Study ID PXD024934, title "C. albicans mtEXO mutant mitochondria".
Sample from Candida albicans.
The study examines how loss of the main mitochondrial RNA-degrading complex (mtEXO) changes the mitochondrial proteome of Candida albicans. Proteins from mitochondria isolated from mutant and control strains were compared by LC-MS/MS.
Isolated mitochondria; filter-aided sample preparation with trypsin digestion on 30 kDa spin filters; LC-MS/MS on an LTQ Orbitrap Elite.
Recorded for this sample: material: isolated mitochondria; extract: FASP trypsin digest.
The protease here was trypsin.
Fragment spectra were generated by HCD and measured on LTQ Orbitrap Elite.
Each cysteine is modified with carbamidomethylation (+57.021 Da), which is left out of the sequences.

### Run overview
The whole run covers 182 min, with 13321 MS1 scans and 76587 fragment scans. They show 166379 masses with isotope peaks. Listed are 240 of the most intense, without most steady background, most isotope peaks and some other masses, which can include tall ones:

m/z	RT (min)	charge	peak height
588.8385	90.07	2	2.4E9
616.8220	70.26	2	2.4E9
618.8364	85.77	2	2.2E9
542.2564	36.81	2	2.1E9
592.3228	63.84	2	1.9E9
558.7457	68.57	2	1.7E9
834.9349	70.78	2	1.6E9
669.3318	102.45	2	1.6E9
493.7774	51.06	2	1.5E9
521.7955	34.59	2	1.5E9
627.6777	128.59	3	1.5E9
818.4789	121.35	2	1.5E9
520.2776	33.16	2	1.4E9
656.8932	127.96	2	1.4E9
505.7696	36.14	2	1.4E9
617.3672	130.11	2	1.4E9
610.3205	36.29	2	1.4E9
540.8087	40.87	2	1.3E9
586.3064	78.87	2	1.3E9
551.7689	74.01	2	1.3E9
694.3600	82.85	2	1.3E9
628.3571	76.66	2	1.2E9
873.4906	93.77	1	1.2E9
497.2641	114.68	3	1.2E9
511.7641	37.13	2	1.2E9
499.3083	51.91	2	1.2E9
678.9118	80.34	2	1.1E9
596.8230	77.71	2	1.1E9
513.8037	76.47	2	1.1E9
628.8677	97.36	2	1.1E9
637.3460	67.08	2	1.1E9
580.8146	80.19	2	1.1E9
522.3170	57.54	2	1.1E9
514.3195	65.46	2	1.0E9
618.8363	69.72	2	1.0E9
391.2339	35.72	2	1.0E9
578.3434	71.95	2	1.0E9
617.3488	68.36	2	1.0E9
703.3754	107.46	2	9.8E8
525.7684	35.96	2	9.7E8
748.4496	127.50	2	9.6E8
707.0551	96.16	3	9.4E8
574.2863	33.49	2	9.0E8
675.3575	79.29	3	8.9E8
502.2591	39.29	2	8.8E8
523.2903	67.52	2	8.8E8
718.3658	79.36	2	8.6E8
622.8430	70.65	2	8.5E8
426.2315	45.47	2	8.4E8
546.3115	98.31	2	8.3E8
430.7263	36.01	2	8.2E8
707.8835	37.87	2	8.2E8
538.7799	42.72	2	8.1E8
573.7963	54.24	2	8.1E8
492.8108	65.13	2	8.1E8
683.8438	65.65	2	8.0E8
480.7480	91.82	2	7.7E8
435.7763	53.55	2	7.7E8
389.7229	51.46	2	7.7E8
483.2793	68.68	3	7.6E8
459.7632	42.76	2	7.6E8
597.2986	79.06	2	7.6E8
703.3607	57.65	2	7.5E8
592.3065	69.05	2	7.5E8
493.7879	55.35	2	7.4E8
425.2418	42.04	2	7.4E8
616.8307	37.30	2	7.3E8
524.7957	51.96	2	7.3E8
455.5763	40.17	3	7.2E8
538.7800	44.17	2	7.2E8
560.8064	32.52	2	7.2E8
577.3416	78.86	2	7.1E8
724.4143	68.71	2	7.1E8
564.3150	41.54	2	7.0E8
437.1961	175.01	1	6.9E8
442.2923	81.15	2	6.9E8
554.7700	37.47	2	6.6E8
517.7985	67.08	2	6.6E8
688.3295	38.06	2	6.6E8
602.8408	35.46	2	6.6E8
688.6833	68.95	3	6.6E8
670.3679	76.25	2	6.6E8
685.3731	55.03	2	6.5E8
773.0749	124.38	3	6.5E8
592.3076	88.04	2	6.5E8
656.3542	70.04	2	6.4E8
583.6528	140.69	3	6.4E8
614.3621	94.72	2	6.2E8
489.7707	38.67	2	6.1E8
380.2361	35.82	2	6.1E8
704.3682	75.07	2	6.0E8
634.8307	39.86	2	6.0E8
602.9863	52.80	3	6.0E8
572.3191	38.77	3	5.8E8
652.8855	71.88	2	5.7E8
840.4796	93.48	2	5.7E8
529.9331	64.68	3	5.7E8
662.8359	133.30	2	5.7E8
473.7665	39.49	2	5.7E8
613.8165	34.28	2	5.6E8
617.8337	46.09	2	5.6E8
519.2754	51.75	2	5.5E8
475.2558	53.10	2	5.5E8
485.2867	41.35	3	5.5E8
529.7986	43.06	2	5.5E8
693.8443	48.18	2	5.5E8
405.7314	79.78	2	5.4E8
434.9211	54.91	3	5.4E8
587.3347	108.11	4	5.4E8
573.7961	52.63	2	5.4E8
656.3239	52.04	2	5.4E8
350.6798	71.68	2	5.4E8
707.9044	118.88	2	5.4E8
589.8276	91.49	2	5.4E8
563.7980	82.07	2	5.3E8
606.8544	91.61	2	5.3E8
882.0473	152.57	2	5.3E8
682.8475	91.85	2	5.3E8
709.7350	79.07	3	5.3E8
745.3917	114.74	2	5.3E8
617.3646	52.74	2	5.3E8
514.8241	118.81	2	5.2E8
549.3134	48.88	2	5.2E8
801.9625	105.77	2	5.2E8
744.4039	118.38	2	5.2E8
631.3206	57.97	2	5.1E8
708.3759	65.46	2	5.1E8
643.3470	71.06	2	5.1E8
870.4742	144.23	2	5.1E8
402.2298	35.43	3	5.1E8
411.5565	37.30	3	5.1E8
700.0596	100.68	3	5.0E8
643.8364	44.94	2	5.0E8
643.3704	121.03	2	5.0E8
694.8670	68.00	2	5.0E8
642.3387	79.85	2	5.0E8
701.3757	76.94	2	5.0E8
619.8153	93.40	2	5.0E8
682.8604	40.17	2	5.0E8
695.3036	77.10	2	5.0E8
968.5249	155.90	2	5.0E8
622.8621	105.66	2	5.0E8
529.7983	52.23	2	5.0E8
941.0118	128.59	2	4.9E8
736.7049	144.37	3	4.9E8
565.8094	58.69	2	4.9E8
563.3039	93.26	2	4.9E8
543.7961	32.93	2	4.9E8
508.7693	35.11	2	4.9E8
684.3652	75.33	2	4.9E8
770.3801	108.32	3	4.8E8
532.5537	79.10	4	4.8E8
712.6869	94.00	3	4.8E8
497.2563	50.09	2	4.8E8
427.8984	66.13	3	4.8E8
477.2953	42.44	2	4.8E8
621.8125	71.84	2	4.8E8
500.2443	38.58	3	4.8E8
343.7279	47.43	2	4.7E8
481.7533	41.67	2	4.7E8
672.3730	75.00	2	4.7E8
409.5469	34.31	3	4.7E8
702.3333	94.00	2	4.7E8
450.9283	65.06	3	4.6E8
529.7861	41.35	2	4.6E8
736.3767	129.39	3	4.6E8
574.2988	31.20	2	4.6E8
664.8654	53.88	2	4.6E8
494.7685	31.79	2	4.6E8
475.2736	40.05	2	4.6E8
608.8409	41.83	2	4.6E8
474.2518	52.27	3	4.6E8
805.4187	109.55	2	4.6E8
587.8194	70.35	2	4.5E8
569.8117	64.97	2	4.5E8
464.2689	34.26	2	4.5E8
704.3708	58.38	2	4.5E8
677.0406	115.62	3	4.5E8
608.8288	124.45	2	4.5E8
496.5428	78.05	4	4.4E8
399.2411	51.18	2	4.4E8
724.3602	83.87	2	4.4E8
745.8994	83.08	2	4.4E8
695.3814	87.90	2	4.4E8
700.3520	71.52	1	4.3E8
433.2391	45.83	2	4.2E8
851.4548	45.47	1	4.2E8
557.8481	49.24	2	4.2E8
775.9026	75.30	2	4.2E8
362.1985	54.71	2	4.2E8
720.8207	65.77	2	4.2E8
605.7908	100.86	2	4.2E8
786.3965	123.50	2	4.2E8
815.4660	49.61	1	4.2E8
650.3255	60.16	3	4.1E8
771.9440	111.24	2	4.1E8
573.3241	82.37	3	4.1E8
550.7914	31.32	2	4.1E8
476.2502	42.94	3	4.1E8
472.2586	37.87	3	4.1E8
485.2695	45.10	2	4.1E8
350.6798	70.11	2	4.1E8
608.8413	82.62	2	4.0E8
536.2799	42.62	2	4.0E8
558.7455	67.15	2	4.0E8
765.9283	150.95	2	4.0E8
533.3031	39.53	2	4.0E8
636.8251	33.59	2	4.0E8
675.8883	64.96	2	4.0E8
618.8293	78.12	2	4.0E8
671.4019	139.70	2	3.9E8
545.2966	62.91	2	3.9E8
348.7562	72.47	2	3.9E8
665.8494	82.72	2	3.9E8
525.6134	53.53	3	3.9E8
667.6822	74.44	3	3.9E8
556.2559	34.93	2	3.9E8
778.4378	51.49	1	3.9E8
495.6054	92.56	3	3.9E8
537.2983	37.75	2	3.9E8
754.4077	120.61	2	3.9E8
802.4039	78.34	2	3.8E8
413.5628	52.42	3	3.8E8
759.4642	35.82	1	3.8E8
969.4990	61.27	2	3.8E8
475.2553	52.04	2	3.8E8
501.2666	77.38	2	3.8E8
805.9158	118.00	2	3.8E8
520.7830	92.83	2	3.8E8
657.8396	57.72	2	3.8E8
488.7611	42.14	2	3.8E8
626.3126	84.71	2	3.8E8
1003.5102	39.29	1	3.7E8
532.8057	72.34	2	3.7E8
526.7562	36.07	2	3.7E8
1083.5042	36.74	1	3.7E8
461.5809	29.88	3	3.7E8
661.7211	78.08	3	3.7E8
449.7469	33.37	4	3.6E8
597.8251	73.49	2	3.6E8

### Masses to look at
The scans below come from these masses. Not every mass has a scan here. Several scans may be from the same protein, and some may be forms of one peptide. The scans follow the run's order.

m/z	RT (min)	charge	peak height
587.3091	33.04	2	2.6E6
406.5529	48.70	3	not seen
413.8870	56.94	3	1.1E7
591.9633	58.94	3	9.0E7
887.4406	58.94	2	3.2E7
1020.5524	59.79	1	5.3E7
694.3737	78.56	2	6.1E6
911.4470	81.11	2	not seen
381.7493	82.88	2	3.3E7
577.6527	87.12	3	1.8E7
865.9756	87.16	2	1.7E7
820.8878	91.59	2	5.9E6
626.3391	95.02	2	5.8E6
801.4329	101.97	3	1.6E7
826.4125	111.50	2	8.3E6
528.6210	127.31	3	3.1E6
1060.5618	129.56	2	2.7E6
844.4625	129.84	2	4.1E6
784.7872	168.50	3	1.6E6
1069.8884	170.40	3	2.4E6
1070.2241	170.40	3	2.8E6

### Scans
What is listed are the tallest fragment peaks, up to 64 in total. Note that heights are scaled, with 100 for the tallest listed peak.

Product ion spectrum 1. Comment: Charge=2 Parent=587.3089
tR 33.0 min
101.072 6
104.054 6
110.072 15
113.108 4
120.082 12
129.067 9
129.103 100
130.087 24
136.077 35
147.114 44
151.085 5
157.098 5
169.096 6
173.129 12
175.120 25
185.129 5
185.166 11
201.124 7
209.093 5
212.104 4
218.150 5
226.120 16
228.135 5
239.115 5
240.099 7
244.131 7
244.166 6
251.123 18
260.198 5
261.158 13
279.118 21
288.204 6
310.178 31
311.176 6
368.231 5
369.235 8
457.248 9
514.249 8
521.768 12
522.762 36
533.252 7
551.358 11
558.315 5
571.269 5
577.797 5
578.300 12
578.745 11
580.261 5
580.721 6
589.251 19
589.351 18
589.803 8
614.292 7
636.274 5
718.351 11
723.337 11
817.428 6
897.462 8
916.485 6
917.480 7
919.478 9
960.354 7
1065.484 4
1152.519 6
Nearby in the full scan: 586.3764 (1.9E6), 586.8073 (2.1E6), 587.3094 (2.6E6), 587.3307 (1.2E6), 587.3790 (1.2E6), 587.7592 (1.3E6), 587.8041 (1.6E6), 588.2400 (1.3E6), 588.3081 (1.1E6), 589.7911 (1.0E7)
Fragment ions:
175.120: y_1
578.300: precursor-NH3 2+
718.351: y_7
240.099: b_2-NH3
288.204: y_2
817.428: y_8
101.072: a_1
916.485: y_9
239.115: b_2-H2O
577.797: precursor-H2O 2+
Matches:
1. QQVVGGDSNLR picked at isotope +1 (confidence 0.85)
Source protein: Adenylate cyclase (CYR1, A0A1D8PR83)

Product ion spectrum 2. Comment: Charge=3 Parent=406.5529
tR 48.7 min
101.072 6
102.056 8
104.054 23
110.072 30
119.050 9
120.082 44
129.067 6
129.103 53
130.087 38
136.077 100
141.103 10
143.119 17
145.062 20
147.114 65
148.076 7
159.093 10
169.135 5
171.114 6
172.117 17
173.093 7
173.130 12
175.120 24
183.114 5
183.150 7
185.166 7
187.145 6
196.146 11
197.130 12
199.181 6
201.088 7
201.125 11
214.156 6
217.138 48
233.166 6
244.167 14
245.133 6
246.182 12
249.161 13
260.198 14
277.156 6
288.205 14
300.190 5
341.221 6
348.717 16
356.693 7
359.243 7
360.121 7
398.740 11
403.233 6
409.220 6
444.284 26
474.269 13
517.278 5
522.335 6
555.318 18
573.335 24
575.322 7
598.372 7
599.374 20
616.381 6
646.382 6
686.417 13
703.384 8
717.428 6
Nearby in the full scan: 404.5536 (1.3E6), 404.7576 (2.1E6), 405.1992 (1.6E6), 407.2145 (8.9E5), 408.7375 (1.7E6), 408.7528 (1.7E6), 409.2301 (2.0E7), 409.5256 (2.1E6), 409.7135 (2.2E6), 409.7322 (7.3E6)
Fragment ions:
136.077: imm Y
147.114: y_1
129.103: y_1-H2O
130.087: y_1-NH3
110.072: imm H
260.198: y_2
249.161: a_2
575.322: y_5
356.693: y_6 2+
277.156: b_2
Matches:
1. YLDLHSNNLK picked at isotope +1 (confidence 0.90)
Source protein: Adenylate cyclase (CYR1, A0A1D8PR83)

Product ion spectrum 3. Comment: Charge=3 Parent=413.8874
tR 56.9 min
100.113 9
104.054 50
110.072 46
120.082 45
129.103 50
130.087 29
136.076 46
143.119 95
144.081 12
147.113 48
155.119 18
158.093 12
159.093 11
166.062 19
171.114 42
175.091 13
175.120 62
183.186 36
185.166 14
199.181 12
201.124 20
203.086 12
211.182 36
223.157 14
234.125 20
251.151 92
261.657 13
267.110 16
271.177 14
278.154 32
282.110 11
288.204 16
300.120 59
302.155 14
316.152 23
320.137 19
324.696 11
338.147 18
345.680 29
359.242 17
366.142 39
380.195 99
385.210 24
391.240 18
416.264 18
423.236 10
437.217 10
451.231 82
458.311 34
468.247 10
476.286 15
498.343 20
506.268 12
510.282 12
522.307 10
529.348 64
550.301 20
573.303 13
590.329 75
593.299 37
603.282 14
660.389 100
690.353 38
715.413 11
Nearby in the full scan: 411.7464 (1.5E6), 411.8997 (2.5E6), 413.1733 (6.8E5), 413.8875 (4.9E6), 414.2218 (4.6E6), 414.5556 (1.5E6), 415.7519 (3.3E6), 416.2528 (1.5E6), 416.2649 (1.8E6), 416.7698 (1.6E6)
Fragment ions:
380.195: b_3
251.151: b_2
451.231: b_4
300.120: int(PSD)
104.054: imm M
129.103: y_1-H2O
147.113: y_1
110.072: imm H
690.353: y_6
593.299: y_5
278.154: y_2
345.680: y_6 2+
130.087: y_1-NH3
316.152: int(SDL)
550.301: b_5
320.137: int(HEA-H2O)
338.147: int(HEA)
391.240: y_3
223.157: a_2
506.268: y_4
282.110: int(PSD-H2O)
522.307: a_5
437.217: int(HEAV)
423.236: a_4
Matches:
1. LHEAVPSDLMK (confidence 0.99)
Source protein: malate dehydrogenase (oxaloacetate-decarboxylating) (MAE1, Q5A4M2)

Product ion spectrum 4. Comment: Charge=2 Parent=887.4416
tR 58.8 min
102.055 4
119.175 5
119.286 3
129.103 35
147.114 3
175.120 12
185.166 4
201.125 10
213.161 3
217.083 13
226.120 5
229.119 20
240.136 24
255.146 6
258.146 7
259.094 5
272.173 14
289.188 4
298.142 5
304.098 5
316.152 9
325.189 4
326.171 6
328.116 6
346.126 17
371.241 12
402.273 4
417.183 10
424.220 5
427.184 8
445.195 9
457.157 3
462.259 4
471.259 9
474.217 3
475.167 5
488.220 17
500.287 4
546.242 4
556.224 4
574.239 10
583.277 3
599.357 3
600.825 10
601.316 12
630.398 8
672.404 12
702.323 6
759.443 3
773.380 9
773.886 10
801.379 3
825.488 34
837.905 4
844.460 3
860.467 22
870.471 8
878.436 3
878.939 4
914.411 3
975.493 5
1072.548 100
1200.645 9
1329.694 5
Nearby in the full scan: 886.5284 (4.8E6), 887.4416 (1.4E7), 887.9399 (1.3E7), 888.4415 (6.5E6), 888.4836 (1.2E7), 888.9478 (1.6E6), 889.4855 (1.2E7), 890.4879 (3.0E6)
Fragment ions:
1072.548: y_10
240.136: int(EK-H2O)
860.467: y_8
229.119: b_2
346.126: int(ESE)
272.173: y_2
217.083: int(ES)
175.120: y_1
371.241: y_3
201.125: a_2
773.886: y_14 2+ M+1
600.825: y_11 2+
574.239: b_5
316.152: b_3
773.380: y_14 2+
445.195: b_4
1200.645: y_11
427.184: b_4-H2O
258.146: int(EK)
326.171: int(EVP)
328.116: int(ESE-H2O)
255.146: y_2-NH3
975.493: y_9
1329.694: y_12
259.094: int(EE)
298.142: b_3-H2O
475.167: int(ESEE)
500.287: y_4
556.224: b_5-H2O
837.905: y_15 2+
546.242: a_5
878.939: precursor-H2O 2+ M+1
102.055: imm E
599.357: y_5
878.436: precursor-H2O 2+
914.411: b_8
Matches:
1. VESEEKPDGGFVEVPR (confidence 0.99)
Source protein: malate dehydrogenase (oxaloacetate-decarboxylating) (MAE1, Q5A4M2)

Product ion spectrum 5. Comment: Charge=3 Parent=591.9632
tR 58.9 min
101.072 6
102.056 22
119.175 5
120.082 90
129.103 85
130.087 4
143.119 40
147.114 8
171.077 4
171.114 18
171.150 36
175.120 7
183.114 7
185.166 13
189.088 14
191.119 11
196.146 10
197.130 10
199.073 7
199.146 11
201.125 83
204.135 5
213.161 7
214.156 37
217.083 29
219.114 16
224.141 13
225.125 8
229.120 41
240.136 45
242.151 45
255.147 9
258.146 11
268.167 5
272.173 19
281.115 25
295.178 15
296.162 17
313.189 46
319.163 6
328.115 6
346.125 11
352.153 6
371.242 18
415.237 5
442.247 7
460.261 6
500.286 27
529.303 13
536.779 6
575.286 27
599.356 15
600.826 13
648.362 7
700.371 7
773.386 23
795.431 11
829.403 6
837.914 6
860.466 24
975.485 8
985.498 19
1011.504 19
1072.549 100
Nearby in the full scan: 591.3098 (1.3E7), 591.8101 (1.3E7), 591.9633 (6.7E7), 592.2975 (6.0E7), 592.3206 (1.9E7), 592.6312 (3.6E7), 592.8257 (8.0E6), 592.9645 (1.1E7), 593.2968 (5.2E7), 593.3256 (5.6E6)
Same neutral mass as scan 4, in a different charge state and at about the same time. Shared peaks include scan 4's y_3, y_4, y_5, y_8, y_10, y_11 2+, y_14 2+ and y_15 2+.
Fragment ions:
1072.549: y_10
120.082: imm F
201.125: a_2
229.120: b_2
500.286: y_4
860.466: y_8
773.386: y_14 2+
102.056: imm E
272.173: y_2
371.242: y_3
599.356: y_5
600.826: y_11 2+
346.125: int(ESE)
255.147: y_2-NH3
175.120: y_1
328.115: int(ESE-H2O)
837.914: y_15 2+
536.779: y_10 2+
Matches:
1. VESEEKPDGGFVEVPR (confidence 0.99)
Source protein: malate dehydrogenase (oxaloacetate-decarboxylating) (MAE1, Q5A4M2)
Another precursor seems to contribute: VVDGLGNPIDGK, 2+, precursor 592.32. Ions: y_1 147.114, b_2 199.146, y_2 204.135, y_3 319.163, y_5 529.303, y_7 700.371, y_10 985.498

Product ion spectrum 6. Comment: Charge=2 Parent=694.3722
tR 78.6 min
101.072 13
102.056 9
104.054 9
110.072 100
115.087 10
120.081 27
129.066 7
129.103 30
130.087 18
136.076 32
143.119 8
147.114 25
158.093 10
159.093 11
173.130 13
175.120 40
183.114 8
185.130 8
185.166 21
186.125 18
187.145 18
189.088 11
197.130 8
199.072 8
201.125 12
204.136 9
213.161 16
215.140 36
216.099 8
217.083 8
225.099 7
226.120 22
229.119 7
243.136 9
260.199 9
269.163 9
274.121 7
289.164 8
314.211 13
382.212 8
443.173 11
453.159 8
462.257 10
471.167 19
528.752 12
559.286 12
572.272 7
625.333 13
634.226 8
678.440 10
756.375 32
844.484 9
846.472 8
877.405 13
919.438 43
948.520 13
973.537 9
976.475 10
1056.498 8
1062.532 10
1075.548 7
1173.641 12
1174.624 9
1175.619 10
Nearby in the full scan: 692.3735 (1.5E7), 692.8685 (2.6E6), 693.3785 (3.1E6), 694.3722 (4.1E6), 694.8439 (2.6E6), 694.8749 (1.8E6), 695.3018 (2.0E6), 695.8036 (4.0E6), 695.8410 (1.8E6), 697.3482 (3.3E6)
Fragment ions:
175.120: y_1
136.076: imm Y
120.081: imm F
101.072: imm Q
948.520: b_9
559.286: b_6
158.093: y_1-NH3
Matches:
1. TQKSGGILYFDR picked at isotope +3 (confidence 0.35)
Source protein: Flavin reductase like domain-containing protein (CAALFM_C200110WA, A0A1D8PG03), if the peptide is right

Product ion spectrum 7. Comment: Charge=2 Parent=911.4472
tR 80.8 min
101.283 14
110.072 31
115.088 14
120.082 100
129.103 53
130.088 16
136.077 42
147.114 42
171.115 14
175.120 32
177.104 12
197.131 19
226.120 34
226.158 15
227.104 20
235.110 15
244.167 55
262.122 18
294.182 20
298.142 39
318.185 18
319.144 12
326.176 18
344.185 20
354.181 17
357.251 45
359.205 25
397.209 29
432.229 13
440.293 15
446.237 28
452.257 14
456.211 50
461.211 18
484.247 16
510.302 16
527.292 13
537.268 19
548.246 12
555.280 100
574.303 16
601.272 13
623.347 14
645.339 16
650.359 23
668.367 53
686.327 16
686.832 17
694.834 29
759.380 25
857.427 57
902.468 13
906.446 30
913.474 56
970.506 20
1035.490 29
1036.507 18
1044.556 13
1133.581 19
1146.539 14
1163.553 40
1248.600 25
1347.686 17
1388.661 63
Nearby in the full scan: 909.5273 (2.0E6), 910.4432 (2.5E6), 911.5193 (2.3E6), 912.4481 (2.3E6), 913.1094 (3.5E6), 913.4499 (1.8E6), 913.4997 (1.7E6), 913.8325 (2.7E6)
Fragment ions:
857.427: y_9
136.077: imm Y
175.120: y_1
110.072: imm H
1248.600: y_12
344.185: b_3
970.506: y_10
1133.581: y_11
197.131: b_2-H2O
326.176: b_3-H2O
1347.686: y_13
574.303: b_5
Matches:
1. ITEMVDYIGATAASHSR (confidence 0.90)
Source protein: ATP-dependent 6-phosphofructokinase subunit alpha (PFK1, O94201)
Another precursor seems to contribute: IGFNPQQEFNAQSPSR, 2+, precursor 910.45. Ions: b_2 171.115, b_3 318.185, y_3 359.205, b_4 432.229, y_4 446.237, y_6 645.339, y_7 759.380, y_8 906.446, y_9 1035.490, y_10 1163.553, y_12 1388.661

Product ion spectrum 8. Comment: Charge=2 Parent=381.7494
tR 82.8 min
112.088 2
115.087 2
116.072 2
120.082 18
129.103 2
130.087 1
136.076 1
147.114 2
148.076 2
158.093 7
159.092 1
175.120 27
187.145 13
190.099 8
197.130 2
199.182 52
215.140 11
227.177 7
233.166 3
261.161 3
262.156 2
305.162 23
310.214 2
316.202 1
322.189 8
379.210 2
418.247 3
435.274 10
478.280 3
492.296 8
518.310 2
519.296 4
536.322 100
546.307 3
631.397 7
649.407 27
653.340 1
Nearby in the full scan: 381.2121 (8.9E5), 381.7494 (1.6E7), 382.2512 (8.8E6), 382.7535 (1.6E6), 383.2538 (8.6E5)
Fragment ions: no ion series assigned
Matches: not identified

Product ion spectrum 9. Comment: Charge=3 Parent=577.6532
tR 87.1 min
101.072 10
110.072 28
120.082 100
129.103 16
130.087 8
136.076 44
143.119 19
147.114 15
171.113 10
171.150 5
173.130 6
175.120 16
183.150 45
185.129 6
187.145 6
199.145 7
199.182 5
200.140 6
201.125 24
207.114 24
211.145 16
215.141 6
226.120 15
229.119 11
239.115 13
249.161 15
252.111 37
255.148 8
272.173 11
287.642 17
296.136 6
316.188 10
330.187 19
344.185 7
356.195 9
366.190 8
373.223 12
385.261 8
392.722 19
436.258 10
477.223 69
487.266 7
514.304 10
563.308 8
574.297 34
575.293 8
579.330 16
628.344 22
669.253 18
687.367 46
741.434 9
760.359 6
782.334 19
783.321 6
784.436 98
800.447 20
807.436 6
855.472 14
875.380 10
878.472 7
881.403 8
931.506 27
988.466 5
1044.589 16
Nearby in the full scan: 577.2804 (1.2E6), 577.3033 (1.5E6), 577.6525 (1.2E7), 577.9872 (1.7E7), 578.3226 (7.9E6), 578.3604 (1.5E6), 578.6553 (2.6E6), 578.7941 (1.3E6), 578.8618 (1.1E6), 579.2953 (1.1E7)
Fragment ions:
120.082: imm F
784.436: y_7
477.223: b_4
687.367: b_6
183.150: int(PI-CO)
252.111: b_2
574.297: y_5
110.072: imm H
931.506: y_8
201.125: int(LS)
800.447: b_7
392.722: y_7 2+
287.642: b_5 2+
211.145: int(PI)
175.120: y_1
579.330: b_10 2+
1044.589: y_9
226.120: int(PQ)
239.115: b_4 2+
373.223: y_3
101.072: imm Q
436.258: int(PQPI)
356.195: y_3-NH3
344.185: b_6 2+
487.266: y_4
173.130: int(LS-CO)
Matches:
1. HNPQPIIFPLSNPTR (confidence 0.98)
Source protein: malate dehydrogenase (oxaloacetate-decarboxylating) (MAE1, Q5A4M2)

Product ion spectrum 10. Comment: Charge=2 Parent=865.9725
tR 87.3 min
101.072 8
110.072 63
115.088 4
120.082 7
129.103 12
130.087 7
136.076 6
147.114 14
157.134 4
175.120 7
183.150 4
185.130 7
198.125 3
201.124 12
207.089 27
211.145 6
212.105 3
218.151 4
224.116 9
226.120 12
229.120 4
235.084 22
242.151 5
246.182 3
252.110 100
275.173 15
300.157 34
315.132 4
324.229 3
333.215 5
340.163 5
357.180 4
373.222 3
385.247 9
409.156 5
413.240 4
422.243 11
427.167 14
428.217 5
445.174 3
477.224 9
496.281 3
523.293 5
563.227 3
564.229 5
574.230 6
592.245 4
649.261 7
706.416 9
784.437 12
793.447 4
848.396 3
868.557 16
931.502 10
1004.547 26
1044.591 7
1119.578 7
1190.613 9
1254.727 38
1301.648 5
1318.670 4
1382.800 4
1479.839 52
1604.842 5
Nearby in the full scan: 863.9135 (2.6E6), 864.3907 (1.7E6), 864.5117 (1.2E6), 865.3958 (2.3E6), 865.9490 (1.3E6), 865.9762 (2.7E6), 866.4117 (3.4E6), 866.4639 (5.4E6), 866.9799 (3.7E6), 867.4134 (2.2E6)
Same neutral mass as scan 9, in a different charge state and at about the same time. Shared peaks include scan 9's b_2, b_4, y_1, y_3, y_7, y_8 and y_9.
Fragment ions:
252.110: b_2
110.072: imm H
1479.839: y_13
1254.727: y_11
235.084: b_2-NH3
226.120: int(PQ)
784.437: y_7
201.124: int(LS)
931.502: y_8
477.224: b_4
224.116: a_2
101.072: imm Q
120.082: imm F
175.120: y_1
1044.591: y_9
211.145: int(PI)
340.163: int(NPQ)
183.150: int(PI-CO)
1382.800: y_12
198.125: int(PQ-CO)
373.222: y_3
324.229: int(PII)
212.105: int(NP)
Matches:
1. HNPQPIIFPLSNPTR (confidence 0.99)
Source protein: malate dehydrogenase (oxaloacetate-decarboxylating) (MAE1, Q5A4M2)
Another precursor seems to contribute: LADIQADPNSPLYSVK, 2+, precursor 865.96. Ions: y_1 147.114, b_2 185.130, y_2 246.182, b_3 300.157, y_3 333.215, b_4 413.240, y_4 496.281, y_6 706.416, y_7 793.447, y_9 1004.547, y_10 1119.578, y_11 1190.613, y_12 1318.670

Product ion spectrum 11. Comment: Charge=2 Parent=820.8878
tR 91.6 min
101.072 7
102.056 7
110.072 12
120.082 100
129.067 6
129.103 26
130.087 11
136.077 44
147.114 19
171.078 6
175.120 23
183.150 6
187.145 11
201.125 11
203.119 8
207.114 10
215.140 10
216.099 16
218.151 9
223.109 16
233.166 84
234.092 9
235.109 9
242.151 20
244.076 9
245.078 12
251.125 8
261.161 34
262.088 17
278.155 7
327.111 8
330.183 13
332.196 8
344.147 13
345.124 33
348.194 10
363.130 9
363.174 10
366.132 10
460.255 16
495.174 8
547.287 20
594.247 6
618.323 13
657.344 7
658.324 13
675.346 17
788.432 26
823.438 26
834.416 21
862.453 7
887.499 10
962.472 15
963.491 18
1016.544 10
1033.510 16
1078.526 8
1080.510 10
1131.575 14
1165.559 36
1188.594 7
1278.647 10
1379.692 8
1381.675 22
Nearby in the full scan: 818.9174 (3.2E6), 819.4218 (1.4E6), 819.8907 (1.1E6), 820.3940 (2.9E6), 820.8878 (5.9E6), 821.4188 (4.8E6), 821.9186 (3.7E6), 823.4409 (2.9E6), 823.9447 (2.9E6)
Fragment ions:
1165.559: y_11
345.124: b_3-H2O
175.120: y_1
242.151: int(AAV)
963.491: y_9
262.088: b_2
460.255: y_4
618.323: y_6
1278.647: y_12
234.092: a_2
363.130: b_3
244.076: b_2-H2O
1078.526: y_10
1379.692: y_13
862.453: y_8
Matches:
1. CTTISDTMISAAVDR (confidence 0.98)
Source protein: malate dehydrogenase (oxaloacetate-decarboxylating) (MAE1, Q5A4M2)
Another precursor seems to contribute: FISYDEVIQSGANAK, 2+, precursor 821.41. Ions: y_1 147.114, y_2 218.151, b_2 261.161, y_3 332.196, b_3 348.194, y_6 547.287, y_7 675.346, y_8 788.432, y_9 887.499, y_10 1016.544, y_11 1131.575, y_13 1381.675

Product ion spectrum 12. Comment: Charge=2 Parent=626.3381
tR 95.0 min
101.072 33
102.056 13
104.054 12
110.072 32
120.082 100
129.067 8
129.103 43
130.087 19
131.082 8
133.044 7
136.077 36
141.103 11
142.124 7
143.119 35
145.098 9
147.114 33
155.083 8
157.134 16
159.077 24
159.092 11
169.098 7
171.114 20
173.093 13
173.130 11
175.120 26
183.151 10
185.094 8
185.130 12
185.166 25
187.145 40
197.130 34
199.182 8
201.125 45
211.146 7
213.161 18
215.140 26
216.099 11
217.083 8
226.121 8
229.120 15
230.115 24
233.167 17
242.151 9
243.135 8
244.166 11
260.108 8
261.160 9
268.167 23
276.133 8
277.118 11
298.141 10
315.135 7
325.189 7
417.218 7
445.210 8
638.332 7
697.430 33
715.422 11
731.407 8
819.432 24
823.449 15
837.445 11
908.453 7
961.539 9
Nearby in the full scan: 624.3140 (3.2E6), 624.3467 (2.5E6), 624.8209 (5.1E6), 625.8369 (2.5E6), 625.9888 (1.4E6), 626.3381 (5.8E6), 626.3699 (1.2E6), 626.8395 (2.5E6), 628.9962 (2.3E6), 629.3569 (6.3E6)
Fragment ions:
120.082: imm F
129.103: y_1-H2O
187.145: a_2
197.130: b_2-H2O
147.114: y_1
215.140: b_2
819.432: y_7
268.167: b_3-H2O
130.087: y_1-NH3
102.056: imm E
298.141: int(PAE)
445.210: int(FPAE)
Matches:
1. ITAFPAEFVEK (confidence 0.90)
Source protein: Adenylate cyclase (CYR1, A0A1D8PR83)

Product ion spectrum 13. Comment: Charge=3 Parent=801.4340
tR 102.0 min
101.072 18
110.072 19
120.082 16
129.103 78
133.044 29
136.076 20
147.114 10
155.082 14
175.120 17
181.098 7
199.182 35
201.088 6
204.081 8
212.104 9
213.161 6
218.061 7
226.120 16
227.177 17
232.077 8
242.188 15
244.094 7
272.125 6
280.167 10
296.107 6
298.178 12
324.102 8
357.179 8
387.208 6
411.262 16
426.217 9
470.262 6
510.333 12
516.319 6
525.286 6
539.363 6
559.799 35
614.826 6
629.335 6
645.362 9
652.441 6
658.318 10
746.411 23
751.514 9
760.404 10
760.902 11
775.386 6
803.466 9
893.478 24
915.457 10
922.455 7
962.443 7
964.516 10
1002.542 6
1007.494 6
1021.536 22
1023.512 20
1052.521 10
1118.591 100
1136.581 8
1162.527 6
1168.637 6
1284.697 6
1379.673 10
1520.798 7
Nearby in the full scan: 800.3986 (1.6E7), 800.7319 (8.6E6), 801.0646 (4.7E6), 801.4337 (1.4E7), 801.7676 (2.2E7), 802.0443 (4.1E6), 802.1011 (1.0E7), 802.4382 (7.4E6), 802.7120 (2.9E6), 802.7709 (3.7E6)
Fragment ions:
1118.591: y_10
559.799: y_10 2+
133.044: imm C(cam)
893.478: y_7
746.411: y_6
1021.536: y_9
1023.512: y_19-H2O 2+
101.072: imm Q
175.120: y_1
120.082: imm F
226.120: int(PGA)
411.262: int(PTVL)
242.188: b_2
298.178: int(PTV)
510.333: int(PTVLV)
964.516: y_8
280.167: int(PTV-H2O)
645.362: y_5
751.514: b_7
1136.581: y_21-NH3 2+
516.319: y_4
614.826: y_11-H2O 2+
539.363: b_5
1284.697: b_12
652.441: b_6
Matches:
1. IKPTVLVGCSTQPGAFTEEIVR (confidence 0.99)
Source protein: malate dehydrogenase (oxaloacetate-decarboxylating) (MAE1, Q5A4M2)
Another precursor seems to contribute: LLCACNFPSIAVHSGLPQEER, 3+, precursor 800.06. Ions: b_2 227.177, b_3 387.208, y_5 658.318, y_8 915.457, y_9 1052.521

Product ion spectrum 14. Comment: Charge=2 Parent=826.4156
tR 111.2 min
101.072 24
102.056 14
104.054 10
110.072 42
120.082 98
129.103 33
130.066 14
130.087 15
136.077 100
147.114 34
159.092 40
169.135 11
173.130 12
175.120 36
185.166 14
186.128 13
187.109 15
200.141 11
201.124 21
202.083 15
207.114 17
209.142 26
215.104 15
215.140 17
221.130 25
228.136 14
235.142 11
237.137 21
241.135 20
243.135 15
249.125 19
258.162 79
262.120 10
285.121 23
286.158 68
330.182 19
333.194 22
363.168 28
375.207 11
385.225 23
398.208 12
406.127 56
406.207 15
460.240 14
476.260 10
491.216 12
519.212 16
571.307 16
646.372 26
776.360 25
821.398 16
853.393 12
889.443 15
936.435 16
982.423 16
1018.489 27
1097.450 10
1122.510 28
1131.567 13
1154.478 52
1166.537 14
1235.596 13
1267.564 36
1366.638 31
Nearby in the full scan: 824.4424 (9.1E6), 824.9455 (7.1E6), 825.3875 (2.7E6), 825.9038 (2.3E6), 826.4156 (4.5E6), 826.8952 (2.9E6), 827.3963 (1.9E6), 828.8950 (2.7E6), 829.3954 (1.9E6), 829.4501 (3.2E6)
Fragment ions:
136.077: imm Y
159.092: imm W
175.120: y_1
1122.510: y_9
285.121: b_3-H2O
571.307: y_5
821.398: y_7
936.435: y_8
202.083: b_2
1235.596: y_10
398.208: b_4-H2O
104.054: imm M
Matches:
1. NSTLLWDSYPAPMR picked at isotope +1 (confidence 0.80)
Source protein: Adenylate cyclase (CYR1, A0A1D8PR83), if the peptide is right

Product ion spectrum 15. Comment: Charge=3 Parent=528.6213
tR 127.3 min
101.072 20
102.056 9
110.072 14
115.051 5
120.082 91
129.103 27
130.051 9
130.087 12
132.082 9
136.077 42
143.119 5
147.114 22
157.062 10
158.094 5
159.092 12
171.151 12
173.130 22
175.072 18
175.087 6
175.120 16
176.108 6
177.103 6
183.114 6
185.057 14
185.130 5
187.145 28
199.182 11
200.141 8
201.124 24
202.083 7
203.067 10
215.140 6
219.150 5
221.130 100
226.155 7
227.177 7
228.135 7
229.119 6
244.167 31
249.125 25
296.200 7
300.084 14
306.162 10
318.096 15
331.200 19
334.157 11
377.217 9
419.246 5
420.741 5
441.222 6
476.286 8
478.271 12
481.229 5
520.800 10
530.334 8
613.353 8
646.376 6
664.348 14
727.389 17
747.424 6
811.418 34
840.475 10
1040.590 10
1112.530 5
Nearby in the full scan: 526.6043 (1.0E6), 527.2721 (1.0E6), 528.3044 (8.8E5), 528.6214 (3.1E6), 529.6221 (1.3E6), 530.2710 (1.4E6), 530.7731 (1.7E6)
Fragment ions:
175.072: a_2
727.389: y_6
175.120: y_1
318.096: b_3
185.057: b_2-H2O
300.084: b_3-H2O
110.072: imm H
203.067: b_2
1040.590: y_9
520.800: y_9 2+
840.475: y_7
377.217: y_3
476.286: y_4
420.741: y_7 2+
158.094: y_1-NH3
Matches:
1. DSDLISLLNHVTTR (confidence 0.99)
Source protein: Adenylate cyclase (CYR1, A0A1D8PR83)

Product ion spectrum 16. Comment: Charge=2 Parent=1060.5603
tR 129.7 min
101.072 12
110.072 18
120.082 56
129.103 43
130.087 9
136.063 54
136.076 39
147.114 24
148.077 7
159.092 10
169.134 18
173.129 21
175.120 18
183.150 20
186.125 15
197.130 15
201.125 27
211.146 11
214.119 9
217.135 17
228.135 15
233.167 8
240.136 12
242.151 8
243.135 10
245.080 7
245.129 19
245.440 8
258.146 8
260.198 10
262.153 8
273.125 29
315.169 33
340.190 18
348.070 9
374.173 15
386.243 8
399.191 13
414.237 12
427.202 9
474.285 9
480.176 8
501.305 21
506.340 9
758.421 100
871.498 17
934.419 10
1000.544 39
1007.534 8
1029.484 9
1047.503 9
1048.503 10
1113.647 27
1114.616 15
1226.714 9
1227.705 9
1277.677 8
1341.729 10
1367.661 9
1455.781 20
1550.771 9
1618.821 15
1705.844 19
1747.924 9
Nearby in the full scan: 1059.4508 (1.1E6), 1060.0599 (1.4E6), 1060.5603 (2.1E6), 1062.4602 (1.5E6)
Fragment ions:
758.421: y_7
1000.544: y_9
136.076: imm Y
315.169: b_3
1113.647: y_10
201.125: b_2
173.129: a_2
1455.781: y_13
1705.844: y_15
340.190: int(EIP)
175.120: y_1
871.498: y_8
1618.821: y_14
101.072: imm Q
414.237: b_4
1341.729: y_12
1226.714: y_11
480.176: int(SYND)
386.243: a_4
262.153: y_2
1007.534: y_18-H2O 2+
Matches:
1. SLNVSYNDLIEIPQGTLSR picked at isotope +1 (confidence 0.99)
Source protein: Adenylate cyclase (CYR1, A0A1D8PR83)

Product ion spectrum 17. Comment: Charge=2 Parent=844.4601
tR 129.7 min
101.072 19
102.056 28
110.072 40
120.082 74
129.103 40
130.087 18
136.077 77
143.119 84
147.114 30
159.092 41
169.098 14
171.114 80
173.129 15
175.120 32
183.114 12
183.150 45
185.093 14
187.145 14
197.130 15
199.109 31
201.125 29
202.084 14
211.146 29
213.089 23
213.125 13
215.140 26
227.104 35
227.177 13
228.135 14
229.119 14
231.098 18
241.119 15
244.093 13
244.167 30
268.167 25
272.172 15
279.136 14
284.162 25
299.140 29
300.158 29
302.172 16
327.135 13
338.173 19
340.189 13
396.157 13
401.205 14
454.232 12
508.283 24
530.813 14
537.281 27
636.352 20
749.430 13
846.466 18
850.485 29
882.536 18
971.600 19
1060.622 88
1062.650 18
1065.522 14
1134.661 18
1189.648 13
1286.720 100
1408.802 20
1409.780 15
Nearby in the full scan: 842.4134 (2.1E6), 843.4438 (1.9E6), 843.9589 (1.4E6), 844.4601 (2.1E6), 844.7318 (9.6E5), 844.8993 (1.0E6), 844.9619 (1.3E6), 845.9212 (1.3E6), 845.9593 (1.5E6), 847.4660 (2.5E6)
Fragment ions:
1286.720: y_11
1060.622: y_9
143.119: a_2
171.114: b_2
120.082: imm F
175.120: y_1
850.485: y_7
300.158: b_3
102.056: imm E
537.281: y_4
636.352: y_5
401.205: b_4
530.813: y_9 2+
749.430: y_6
340.189: int(EPI)
Matches:
1. GLETPEPITLVFTNR picked at isotope +1 (confidence 0.99)
Source protein: Adenylate cyclase (CYR1, A0A1D8PR83)

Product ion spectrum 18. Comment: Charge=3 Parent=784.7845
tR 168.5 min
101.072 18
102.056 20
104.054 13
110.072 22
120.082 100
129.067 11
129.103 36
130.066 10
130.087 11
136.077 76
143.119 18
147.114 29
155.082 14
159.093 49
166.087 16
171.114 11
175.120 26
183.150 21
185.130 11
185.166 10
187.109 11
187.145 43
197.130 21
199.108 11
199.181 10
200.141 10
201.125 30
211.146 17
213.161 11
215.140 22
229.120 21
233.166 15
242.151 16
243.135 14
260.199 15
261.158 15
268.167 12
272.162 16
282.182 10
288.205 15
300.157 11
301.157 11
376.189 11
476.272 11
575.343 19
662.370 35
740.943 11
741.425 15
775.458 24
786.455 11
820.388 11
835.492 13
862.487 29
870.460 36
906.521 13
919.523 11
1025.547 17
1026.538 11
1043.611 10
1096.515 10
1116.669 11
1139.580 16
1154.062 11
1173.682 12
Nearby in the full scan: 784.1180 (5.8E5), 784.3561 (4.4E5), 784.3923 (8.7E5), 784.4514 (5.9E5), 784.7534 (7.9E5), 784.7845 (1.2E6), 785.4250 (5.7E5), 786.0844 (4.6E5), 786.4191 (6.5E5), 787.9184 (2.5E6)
Fragment ions:
120.082: imm F
129.103: y_1-H2O
870.460: b_7
147.114: y_1
102.056: imm E
101.072: imm Q
741.425: b_6
260.199: y_2
835.492: y_7
906.521: y_8
1173.682: y_11
268.167: int(PIG)
740.943: y_14 2+
130.087: y_1-NH3
476.272: y_4
1116.669: y_10
282.182: int(PLA)
Matches:
1. KLEQEIEPPIGPLALVFTDIK picked at isotope +2 (confidence 0.90)
Source protein: Adenylate cyclase (CYR1, A0A1D8PR83)

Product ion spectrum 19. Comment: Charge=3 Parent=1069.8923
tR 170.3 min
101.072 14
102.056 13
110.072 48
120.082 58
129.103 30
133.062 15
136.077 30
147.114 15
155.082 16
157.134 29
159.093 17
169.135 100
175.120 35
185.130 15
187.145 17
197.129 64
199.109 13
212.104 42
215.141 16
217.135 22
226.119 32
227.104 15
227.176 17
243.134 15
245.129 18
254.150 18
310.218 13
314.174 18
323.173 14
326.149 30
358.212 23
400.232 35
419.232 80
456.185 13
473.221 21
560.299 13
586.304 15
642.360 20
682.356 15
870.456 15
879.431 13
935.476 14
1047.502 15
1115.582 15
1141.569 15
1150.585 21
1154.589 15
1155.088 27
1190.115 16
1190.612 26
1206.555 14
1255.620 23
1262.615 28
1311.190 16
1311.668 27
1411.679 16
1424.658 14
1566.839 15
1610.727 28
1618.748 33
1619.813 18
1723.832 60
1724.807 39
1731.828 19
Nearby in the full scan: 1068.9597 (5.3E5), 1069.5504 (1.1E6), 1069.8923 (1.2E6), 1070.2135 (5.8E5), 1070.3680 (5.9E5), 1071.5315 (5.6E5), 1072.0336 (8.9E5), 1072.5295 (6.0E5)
Fragment ions:
120.082: imm F
110.072: imm H
400.232: y_3
175.120: y_1
326.149: int(PNN)
1262.615: y_10
1155.088: y_19 2+ M+1
1190.612: y_20 2+ M+1
217.135: a_2
473.221: b_4
642.360: y_5
314.174: int(LEA)
245.129: b_2
1190.115: y_20 2+
1311.190: y_22 2+
1154.589: y_19 2+
682.356: b_6-NH3
586.304: b_5
870.456: y_7
101.072: imm Q
102.056: imm E
456.185: b_4-NH3
Matches:
1. FPNNLLEAPQLTHLNLEMNFLDEIPQR picked at isotope +1 (confidence 0.60)
2. FPNNLLEAPQLTHLN(deam)LEMNFLDEIPQR (confidence 0.25)
The 1 Da shift has two readings: isotope or deamidation.
Source protein: Adenylate cyclase (CYR1, A0A1D8PR83)

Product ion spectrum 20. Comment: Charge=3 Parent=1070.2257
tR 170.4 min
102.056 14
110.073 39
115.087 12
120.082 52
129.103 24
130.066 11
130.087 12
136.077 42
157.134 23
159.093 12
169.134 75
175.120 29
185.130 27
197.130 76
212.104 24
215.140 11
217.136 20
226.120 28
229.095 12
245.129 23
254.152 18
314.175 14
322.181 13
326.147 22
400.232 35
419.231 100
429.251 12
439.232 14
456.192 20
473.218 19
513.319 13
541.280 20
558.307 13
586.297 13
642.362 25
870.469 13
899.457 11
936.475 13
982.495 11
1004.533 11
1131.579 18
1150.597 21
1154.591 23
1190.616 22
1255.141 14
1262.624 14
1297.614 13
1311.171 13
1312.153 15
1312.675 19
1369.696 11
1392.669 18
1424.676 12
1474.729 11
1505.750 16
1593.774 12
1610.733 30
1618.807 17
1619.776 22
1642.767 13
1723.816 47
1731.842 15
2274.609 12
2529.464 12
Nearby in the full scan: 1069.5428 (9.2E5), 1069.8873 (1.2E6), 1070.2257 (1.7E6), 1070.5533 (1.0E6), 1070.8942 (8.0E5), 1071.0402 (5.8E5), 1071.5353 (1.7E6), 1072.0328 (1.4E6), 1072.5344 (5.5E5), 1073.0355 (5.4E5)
Fragment ions:
120.082: imm F
110.073: imm H
400.232: y_3
175.120: y_1
642.362: y_5
245.129: b_2
1154.591: y_19 2+
326.147: int(PNN)
456.192: b_4-NH3
217.136: a_2
473.218: b_4
1131.579: y_9
1618.807: y_13
1731.842: y_14
102.056: imm E
439.232: int(PNNL)
1262.624: y_10
513.319: y_4
870.469: y_7
558.307: a_5
1311.171: y_22 2+
586.297: b_5
899.457: b_8
Matches:
1. FPNNLLEAPQLTHLNLEMNFLDEIPQR picked at isotope +2 (confidence 0.98)
Source protein: Adenylate cyclase (CYR1, A0A1D8PR83)

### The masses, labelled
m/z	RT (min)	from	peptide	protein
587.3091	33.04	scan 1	QQVVGGDSNLR picked at isotope +1	CYR1
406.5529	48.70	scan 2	YLDLHSNNLK picked at isotope +1	CYR1
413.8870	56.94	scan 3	LHEAVPSDLMK	MAE1
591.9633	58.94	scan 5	VESEEKPDGGFVEVPR	MAE1
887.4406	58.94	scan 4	VESEEKPDGGFVEVPR	MAE1
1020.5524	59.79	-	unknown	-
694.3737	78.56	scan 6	TQKSGGILYFDR picked at isotope +3 (only a guess)	Flavin reductase like domain-containing protein (A0A1D8PG03), if the peptide is right
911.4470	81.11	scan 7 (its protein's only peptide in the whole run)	ITEMVDYIGATAASHSR	PFK1 (rests on one peptide)
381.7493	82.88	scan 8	unknown	-
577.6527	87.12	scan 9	HNPQPIIFPLSNPTR	MAE1
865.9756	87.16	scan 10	HNPQPIIFPLSNPTR	MAE1
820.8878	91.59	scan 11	CTTISDTMISAAVDR	MAE1
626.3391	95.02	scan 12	ITAFPAEFVEK	CYR1
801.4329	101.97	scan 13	IKPTVLVGCSTQPGAFTEEIVR	MAE1
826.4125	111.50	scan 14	NSTLLWDSYPAPMR picked at isotope +1 (uncertain)	CYR1, if the peptide is right
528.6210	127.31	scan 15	DSDLISLLNHVTTR	CYR1
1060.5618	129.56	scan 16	SLNVSYNDLIEIPQGTLSR picked at isotope +1	CYR1
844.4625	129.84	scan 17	GLETPEPITLVFTNR picked at isotope +1	CYR1
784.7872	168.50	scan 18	KLEQEIEPPIGPLALVFTDIK picked at isotope +2	CYR1
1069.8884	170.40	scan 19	FPNNLLEAPQLTHLNLEMNFLDEIPQR picked at isotope +1 (uncertain)	CYR1
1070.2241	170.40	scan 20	FPNNLLEAPQLTHLNLEMNFLDEIPQR picked at isotope +2	CYR1

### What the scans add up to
- Scans 1, 2, 12, 15, 16, 17, 18, 19 and 20: 8 peptides of Adenylate cyclase (CYR1, A0A1D8PR83). These scans cover residues 482-508, 682-692, 744-753, 836-854, 1305-1336, 1539-1553 and 1627-1640 of its 1690 residues. Scan 14 may belong here too.
- Scans 3, 4, 5, 9, 10, 11 and 13: 5 peptides of malate dehydrogenase (oxaloacetate-decarboxylating) (MAE1, Q5A4M2). These scans cover residues 427-448, 453-478, 521-535 and 580-595 of its 630 residues.